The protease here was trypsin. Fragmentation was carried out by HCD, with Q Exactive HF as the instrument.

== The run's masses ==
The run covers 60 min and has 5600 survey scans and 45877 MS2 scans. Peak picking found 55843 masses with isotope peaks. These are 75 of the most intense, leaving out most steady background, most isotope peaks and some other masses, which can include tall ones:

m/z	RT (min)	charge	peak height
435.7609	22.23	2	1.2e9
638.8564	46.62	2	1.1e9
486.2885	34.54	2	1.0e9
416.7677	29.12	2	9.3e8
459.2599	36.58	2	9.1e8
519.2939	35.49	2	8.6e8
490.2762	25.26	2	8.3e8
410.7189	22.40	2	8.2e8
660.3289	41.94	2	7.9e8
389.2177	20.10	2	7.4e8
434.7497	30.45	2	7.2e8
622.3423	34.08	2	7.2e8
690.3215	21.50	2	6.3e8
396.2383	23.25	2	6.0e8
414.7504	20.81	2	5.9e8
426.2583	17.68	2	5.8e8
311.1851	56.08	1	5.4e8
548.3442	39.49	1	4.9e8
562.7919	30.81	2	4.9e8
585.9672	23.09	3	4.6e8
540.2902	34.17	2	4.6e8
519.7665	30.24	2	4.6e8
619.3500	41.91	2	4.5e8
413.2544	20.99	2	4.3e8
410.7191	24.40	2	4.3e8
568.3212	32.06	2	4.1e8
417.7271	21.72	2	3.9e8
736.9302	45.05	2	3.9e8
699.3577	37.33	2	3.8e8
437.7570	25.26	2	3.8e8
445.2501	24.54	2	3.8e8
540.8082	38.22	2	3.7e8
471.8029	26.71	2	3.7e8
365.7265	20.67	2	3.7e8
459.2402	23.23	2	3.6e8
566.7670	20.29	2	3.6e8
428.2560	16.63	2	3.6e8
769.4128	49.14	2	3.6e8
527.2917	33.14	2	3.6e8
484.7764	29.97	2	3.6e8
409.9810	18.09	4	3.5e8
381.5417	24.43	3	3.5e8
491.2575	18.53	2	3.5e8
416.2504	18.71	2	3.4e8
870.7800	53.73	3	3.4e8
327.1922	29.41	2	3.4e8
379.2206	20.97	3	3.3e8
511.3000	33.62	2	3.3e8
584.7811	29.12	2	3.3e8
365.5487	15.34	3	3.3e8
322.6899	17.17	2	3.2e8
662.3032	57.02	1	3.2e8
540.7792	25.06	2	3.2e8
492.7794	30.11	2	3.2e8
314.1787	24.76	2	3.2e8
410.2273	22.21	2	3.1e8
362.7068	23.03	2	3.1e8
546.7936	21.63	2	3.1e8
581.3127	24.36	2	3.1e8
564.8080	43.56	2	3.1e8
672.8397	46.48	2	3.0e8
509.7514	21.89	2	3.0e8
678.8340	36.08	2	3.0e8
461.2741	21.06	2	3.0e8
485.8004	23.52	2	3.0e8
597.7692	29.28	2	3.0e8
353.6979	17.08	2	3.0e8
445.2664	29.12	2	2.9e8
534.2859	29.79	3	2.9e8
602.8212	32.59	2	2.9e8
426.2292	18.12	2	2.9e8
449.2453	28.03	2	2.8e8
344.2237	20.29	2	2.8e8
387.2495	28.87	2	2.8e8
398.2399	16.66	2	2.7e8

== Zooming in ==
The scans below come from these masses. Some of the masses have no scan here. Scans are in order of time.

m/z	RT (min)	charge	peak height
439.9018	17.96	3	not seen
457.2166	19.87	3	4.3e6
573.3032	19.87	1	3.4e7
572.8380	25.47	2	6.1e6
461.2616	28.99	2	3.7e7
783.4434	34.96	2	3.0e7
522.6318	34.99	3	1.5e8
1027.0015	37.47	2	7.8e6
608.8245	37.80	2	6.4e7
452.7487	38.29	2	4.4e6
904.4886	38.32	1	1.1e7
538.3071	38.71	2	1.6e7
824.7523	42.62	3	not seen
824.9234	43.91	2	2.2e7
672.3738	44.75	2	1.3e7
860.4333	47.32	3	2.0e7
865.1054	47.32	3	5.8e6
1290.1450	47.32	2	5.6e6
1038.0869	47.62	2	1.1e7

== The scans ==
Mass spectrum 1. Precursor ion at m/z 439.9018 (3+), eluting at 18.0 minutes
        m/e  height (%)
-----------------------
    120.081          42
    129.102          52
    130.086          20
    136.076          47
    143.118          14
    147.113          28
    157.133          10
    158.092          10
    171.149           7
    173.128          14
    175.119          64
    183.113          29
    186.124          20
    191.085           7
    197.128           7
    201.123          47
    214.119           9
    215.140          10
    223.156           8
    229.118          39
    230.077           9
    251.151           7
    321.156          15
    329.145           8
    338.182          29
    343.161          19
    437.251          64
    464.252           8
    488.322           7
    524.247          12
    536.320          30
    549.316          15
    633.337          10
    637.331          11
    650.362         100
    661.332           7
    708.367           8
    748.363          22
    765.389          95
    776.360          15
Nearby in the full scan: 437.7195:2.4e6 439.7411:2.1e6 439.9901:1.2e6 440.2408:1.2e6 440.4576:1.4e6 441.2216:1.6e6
Fragment matches:
ion	m/z
y1	175.119
F immonium	120.081
y4	549.316
y1-17	158.092
Hits:
* KTEHSSVFNIR (0.60)
* something else (0.40)

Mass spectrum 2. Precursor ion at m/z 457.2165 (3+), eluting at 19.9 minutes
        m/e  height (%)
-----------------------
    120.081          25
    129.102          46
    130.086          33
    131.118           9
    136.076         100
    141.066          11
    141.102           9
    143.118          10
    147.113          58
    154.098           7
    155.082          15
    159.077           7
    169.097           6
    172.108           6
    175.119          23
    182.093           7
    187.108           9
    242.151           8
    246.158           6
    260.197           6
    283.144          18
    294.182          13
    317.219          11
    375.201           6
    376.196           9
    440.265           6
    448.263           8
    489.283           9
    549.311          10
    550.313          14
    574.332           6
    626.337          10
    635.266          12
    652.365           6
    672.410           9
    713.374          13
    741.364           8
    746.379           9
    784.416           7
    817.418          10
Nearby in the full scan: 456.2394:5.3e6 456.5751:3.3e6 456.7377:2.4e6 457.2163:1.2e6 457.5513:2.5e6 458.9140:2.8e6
Fragment matches:
ion	m/z
y1	175.119
y5	626.337
y4	489.283
y3	376.196
y6	741.364
a2	159.077
Hits:
* ADVDDIDHLSNR (0.90)

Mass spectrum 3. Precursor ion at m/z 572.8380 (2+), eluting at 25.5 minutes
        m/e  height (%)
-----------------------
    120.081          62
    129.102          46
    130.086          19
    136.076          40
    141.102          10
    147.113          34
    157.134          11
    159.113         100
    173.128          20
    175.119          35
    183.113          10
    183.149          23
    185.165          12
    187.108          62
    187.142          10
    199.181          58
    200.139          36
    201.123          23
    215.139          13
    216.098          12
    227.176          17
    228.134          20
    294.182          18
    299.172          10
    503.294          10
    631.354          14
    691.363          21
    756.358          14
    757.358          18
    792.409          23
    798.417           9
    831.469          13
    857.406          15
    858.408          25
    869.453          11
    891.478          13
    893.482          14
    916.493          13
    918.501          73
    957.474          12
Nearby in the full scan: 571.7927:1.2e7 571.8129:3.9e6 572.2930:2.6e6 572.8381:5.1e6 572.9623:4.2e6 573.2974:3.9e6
Fragment matches:
ion	m/z
y9	918.501
a2	199.181
y1	175.119
int GIG	228.134
b2	227.176
y6	631.354
y8	831.469
y5	503.294
Hits:
* LISSLQTGIGR (0.99)

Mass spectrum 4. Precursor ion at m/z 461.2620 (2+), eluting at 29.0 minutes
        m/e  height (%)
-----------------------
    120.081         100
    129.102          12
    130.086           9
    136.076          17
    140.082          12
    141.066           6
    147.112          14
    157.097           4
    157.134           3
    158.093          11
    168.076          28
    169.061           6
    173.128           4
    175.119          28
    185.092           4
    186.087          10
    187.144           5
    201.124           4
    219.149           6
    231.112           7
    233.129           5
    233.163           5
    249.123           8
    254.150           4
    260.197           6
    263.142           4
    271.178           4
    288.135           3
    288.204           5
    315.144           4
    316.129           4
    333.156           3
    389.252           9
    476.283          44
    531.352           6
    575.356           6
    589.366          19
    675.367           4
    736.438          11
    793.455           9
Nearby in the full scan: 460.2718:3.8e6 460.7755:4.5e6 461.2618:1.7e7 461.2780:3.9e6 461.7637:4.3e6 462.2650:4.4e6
Fragment matches:
ion	m/z
F immonium	120.081
y4	476.283
y1	175.119
b2-18	168.076
y5	589.366
a2	158.093
y6	736.438
b2	186.087
y3	389.252
y7	793.455
b2-17	169.061
y2	288.204
b3-18	315.144
int LS	201.124
y2-17	271.178
b3-17	316.129
int LS-28	173.128
b3	333.156
Hits:
* QGFLSTLR (0.99)

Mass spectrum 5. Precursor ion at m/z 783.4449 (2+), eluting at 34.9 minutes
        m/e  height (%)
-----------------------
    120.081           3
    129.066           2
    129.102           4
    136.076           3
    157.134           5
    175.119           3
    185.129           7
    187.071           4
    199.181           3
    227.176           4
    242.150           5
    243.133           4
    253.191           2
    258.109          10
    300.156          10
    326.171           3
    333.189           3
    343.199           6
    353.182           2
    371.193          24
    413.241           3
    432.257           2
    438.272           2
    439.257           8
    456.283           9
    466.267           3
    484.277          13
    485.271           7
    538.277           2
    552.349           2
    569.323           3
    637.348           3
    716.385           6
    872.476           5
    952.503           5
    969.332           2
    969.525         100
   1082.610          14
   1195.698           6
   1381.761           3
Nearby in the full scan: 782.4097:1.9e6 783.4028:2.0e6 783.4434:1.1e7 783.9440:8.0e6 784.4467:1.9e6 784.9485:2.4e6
Fragment matches:
ion	m/z
y9	969.525
b4	371.193
y10	1082.610
b5	484.277
int GEL	300.156
int AGE	258.109
a5	456.283
y9^2+	485.271
b2	185.129
a4	343.199
y11	1195.698
y6	716.385
b3	242.150
y8	872.476
y9-17	952.503
a2	157.134
int LL	227.176
int GE	187.071
int EL	243.133
y13	1381.761
y3	333.189
y1	175.119
int GELL	413.241
int PGVFHV	637.348
int LL-28	199.181
F immonium	120.081
b5-18	466.267
b4-18	353.182
int PGVFH	538.277
int AG	129.066
y4	432.257
Hits:
* IAGELLPGVFHVSAR (0.99)

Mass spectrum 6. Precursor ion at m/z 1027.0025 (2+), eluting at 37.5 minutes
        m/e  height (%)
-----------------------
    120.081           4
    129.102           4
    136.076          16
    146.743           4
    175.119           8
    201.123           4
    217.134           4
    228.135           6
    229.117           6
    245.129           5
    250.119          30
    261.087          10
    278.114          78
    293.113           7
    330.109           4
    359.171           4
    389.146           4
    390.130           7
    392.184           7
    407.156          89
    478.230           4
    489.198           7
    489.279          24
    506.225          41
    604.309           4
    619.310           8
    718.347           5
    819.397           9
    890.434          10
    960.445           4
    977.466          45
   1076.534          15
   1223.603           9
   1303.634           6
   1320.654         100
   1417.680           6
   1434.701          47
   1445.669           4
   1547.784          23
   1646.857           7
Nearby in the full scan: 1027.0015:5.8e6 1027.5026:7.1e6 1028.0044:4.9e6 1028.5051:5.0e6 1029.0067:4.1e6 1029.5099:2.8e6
Fragment matches:
ion	m/z
y12	1320.654
b3	407.156
b2	278.114
y13	1434.701
b8	977.466
b4	506.225
a2	250.119
y4	489.279
y14	1547.784
Y immonium	136.076
b9	1076.534
y8	890.434
b2-17	261.087
y11	1223.603
y7	819.397
y1	175.119
b5	619.310
int YEV	392.184
b3-17	390.130
int YE	293.113
b4-17	489.198
y15	1646.857
y12-17	1303.634
int IN	228.135
y13-17	1417.680
int EV	229.117
y6	718.347
int PF	245.129
int SL	201.123
F immonium	120.081
a4	478.230
y5	604.309
int NPF	359.171
b8-17	960.445
b3-18	389.146
int PF-28	217.134
Hits:
* NYEVINPFVSATNDSLNR (0.99)

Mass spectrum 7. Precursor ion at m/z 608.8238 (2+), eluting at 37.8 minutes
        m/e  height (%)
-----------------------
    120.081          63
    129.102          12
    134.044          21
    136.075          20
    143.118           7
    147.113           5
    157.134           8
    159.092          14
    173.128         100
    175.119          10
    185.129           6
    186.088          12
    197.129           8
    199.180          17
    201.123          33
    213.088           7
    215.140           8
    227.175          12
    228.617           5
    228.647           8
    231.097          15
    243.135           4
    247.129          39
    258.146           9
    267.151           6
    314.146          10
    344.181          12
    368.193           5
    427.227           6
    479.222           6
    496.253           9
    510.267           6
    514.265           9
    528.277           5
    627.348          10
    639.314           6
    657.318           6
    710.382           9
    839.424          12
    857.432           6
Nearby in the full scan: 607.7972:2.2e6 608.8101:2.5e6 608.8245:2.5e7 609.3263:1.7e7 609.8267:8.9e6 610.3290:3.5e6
Fragment matches:
ion	m/z
a2	173.128
y2	247.129
b2	201.123
y1	134.044
int LL-28	199.180
int TE	231.097
b9-18	839.424
int ITE	344.181
int LL	227.175
int GQ	186.088
b7	627.348
int GAGQ	314.146
b6-18	496.253
b6	514.265
b3	258.146
b8-18	710.382
int IT	215.140
int IT-18	197.129
int TE-18	213.088
b9	857.432
b5-18	368.193
int EL	243.135
Hits:
* TVGAGQITELLD (0.50)
* TVGAGQITEIID (0.50)
Mass alone cannot separate the I and L versions.

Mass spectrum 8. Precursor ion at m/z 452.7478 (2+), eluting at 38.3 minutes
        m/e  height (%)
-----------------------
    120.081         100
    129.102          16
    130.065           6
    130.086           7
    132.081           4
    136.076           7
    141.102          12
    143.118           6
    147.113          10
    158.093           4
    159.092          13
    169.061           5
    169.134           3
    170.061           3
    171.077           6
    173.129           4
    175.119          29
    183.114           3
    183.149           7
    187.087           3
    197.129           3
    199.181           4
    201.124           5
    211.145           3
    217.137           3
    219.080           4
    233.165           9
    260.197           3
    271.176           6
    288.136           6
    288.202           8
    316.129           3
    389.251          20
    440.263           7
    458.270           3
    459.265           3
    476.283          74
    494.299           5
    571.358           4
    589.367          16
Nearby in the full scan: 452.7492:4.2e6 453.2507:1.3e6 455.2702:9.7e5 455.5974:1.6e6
Against scan 4, the neutral mass is about 17.03 Da lighter. Recurring here: scan 4's y1, y2, y3, y4 and y5. Shifted by that mass: that scan's b2 to 169.061, b3 to 316.129.
Fragment matches:
ion	m/z
F immonium	120.081
y4	476.283
y1	175.119
y3	389.251
y5	589.367
y2	288.202
a3	288.136
y2-17	271.176
int LS	201.124
b2	169.061
y1-17	158.093
int LS-28	173.129
y5-18	571.358
y4-18	458.270
int LS-18	183.114
b3	316.129
Hits:
* [Gln->pyro-Glu]-QGFLSTLR (0.99)

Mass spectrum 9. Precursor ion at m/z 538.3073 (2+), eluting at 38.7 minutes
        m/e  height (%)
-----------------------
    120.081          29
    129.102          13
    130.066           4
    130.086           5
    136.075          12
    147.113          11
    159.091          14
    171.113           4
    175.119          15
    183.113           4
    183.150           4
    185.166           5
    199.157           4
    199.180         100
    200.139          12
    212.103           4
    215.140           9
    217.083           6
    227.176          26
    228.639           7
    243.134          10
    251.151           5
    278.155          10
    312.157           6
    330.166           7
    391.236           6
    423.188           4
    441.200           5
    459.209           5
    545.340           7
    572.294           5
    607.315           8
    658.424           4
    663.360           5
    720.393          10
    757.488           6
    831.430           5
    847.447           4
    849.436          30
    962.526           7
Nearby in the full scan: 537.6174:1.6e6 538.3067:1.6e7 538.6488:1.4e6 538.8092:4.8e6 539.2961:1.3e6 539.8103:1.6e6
Fragment matches:
ion	m/z
a2	199.180
y7	849.436
b2	227.176
y1-18	129.102
y1	147.113
int LE	243.134
y6	720.393
y2	278.155
int LE-28	215.140
y5	607.315
y8	962.526
int ELS	330.166
int ELS-18	312.157
int SE	217.083
y3	391.236
y7-18	831.430
y1-17	130.086
int ELSE	459.209
Hits:
* LLELSELMK (0.99)

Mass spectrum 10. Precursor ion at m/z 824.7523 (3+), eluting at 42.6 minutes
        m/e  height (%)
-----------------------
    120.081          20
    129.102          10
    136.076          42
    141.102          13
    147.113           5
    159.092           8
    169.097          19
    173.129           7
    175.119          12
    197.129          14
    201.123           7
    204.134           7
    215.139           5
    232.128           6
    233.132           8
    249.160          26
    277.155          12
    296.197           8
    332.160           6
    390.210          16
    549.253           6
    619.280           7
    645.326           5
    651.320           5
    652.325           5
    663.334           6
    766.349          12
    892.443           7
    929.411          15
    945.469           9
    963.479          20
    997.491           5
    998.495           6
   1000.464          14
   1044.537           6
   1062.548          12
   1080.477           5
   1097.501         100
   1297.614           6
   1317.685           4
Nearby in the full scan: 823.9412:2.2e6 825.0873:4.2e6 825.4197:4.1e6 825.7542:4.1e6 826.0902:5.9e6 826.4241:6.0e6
Fragment matches:
ion	m/z
y9	1097.501
Y immonium	136.076
a2	249.160
F immonium	120.081
b9	963.479
int PA	169.097
y3	390.210
y7	929.411
int VP	197.129
int PA-28	141.102
b10	1062.548
y6	766.349
b2	277.155
y1	175.119
b9-18	945.469
y5	619.280
b8	892.443
int TV	201.123
int TV-28	173.129
b10-18	1044.537
y11	1297.614
y9^2+	549.253
b6	663.334
int PAY	332.160
y9-17	1080.477
b6-18	645.326
int IT	215.139
Hits:
* YLGETVTQAVITVPAYFNDSQR (0.99)

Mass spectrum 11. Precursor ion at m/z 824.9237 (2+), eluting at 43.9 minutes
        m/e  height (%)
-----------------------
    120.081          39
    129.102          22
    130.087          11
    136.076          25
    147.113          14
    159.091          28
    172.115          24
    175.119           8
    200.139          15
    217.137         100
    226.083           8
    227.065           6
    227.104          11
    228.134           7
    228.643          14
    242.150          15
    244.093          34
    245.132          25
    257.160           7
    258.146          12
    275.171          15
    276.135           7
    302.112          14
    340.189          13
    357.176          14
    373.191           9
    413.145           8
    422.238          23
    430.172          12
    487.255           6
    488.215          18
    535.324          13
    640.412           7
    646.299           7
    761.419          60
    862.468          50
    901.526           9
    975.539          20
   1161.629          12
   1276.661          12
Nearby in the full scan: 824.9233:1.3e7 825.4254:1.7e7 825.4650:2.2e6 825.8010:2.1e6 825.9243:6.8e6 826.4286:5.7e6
Fragment matches:
ion	m/z
a2	217.137
y6	761.419
y7	862.468
F immonium	120.081
int QD	244.093
W immonium	159.091
b2	245.132
y3	422.238
y1-18	129.102
y8	975.539
b4	488.215
int LQ	242.150
y2	275.171
y1	147.113
int DW	302.112
int LQD	357.176
int PEL	340.189
y4	535.324
y9	1161.629
y10	1276.661
y2-17	258.146
int QDW	430.172
int PE	227.104
y1-17	130.087
b3	373.191
int FQ	276.135
y2-18	257.160
int PELF	487.255
Hits:
* MLQDWITPELFQK (0.99)

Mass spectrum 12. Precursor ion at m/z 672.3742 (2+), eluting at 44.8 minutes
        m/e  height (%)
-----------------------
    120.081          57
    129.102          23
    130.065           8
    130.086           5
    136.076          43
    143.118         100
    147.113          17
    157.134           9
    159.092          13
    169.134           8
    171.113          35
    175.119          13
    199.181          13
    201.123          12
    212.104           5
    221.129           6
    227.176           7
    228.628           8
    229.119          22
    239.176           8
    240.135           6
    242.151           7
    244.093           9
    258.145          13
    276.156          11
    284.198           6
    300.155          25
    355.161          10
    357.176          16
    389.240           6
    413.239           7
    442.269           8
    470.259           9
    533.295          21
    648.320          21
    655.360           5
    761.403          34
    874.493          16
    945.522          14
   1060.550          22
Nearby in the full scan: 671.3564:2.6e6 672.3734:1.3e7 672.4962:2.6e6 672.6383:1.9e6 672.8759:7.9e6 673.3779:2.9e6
Fragment matches: no ion series assigned
Hits: none found

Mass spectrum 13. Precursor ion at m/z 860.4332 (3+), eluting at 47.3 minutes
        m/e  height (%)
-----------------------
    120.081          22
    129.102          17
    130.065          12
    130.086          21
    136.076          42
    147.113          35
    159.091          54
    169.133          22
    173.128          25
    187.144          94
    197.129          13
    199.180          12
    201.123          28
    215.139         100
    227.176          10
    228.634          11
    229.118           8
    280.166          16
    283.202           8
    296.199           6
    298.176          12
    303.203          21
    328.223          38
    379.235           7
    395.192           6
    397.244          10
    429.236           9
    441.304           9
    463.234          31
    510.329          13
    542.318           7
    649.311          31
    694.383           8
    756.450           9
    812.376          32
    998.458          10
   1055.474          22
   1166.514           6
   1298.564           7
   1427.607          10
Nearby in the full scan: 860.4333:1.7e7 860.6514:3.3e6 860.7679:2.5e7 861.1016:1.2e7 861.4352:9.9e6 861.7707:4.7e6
Fragment matches:
ion	m/z
b2	215.139
a2	187.144
W immonium	159.091
Y immonium	136.076
b3	328.223
y1	147.113
y6	812.376
y4	463.234
y5	649.311
int LS	201.123
int LS-28	173.128
y8	1055.474
y1-17	130.086
y3	303.203
y1-18	129.102
int PVT-18	280.166
b5-18	510.329
b2-18	197.129
int LI-28	199.180
int PVT	298.176
int LI	227.176
int PVTV	397.244
y11	1427.607
y7	998.458
int LSLD	429.236
b7	756.450
b4	441.304
int LD	229.118
y10	1298.564
y9-17	1166.514
Hits:
* TLILSLDPVTVEDQGWYWC[Carbamidomethyl]GVK (0.99)

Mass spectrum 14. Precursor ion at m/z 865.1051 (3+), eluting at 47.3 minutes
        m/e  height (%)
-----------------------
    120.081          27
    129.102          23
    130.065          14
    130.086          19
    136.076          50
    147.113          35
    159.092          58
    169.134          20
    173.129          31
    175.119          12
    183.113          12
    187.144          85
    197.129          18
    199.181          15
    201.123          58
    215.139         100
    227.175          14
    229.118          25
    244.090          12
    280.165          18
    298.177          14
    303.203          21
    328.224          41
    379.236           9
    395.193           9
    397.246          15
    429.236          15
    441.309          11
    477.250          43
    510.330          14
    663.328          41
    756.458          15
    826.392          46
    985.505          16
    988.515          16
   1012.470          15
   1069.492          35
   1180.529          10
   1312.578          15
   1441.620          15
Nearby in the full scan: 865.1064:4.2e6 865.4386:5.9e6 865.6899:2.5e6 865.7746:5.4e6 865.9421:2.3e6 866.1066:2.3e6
Relative to scan 13, this peptide measures about 14.02 Da heavier. Recurring here: scan 13's b2, b3, b4, b7, y1 and y3. Shifted by that mass: that scan's y4 to 477.250, y5 to 663.328, y6 to 826.392, y7 to 1012.470, y8 to 1069.492.
Fragment matches:
ion	m/z
b2	215.139
a2	187.144
W immonium	159.092
int LS	201.123
Y immonium	136.076
y6	826.392
y4	477.250
b3	328.224
y5	663.328
y1	147.113
y8	1069.492
int LS-28	173.129
int LD	229.118
y1-18	129.102
y3	303.203
y1-17	130.086
int PVT-18	280.165
b2-18	197.129
y11	1441.620
y10	1312.578
y7	1012.470
int LI-28	199.181
int PVTV	397.246
int LSLD	429.236
b7	756.458
int PVT	298.177
b5-18	510.330
int LI	227.175
int LS-18	183.113
b4	441.309
y9-17	1180.529
Hits:
* TLILSLDPVTVEDQGWYWC[Propionamide]GVK (0.90)

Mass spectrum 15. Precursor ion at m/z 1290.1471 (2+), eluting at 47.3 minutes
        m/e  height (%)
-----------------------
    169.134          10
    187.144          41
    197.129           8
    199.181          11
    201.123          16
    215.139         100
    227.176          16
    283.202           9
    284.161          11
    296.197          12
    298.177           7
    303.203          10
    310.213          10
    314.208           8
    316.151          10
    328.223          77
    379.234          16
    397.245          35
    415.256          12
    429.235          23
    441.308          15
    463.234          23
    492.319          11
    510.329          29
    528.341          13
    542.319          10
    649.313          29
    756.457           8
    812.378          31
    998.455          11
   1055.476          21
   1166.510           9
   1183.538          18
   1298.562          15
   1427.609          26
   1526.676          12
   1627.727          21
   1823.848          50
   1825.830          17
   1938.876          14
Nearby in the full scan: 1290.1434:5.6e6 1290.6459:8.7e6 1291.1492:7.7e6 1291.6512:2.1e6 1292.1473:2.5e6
Same neutral mass as scan 13, at another charge and at about the same time. Recurring here: scan 13's y3, y4, y5, y6, y7, y8, y10 and y11.
Fragment matches:
ion	m/z
b2	215.139
b3	328.223
y15	1823.848
a2	187.144
int PVTV	397.245
y6	812.378
y5	649.313
b5-18	510.329
y11	1427.609
int LSLD	429.235
y4	463.234
y8	1055.476
y13	1627.727
y9	1183.538
int LI	227.176
int LS	201.123
y10	1298.562
b4	441.308
y16	1938.876
b5	528.341
y12	1526.676
int ILS-18	296.197
int LI-28	199.181
y7	998.455
int SLD	316.151
b3-18	310.213
y3	303.203
y9-17	1166.510
b2-18	197.129
int ILS	314.208
b7	756.457
int PVT	298.177
Hits:
* TLILSLDPVTVEDQGWYWC[Carbamidomethyl]GVK (0.99)

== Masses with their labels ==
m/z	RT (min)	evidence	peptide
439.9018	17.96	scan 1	KTEHSSVFNIR (uncertain)
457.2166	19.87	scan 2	ADVDDIDHLSNR
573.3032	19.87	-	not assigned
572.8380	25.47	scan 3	LISSLQTGIGR
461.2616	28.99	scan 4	QGFLSTLR
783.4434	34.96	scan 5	IAGELLPGVFHVSAR
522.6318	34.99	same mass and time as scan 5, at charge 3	IAGELLPGVFHVSAR
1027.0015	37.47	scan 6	NYEVINPFVSATNDSLNR
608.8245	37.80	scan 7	TVGAGQITELLD (I or L uncertain)
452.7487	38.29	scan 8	[Gln->pyro-Glu]-QGFLSTLR
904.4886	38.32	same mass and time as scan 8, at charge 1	[Gln->pyro-Glu]-QGFLSTLR
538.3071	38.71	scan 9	LLELSELMK
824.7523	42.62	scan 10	YLGETVTQAVITVPAYFNDSQR
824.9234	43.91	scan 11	MLQDWITPELFQK
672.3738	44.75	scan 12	not assigned
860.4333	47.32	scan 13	TLILSLDPVTVEDQGWYWC[Carbamidomethyl]GVK
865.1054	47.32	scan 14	TLILSLDPVTVEDQGWYWC[Propionamide]GVK
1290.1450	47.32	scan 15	TLILSLDPVTVEDQGWYWC[Carbamidomethyl]GVK
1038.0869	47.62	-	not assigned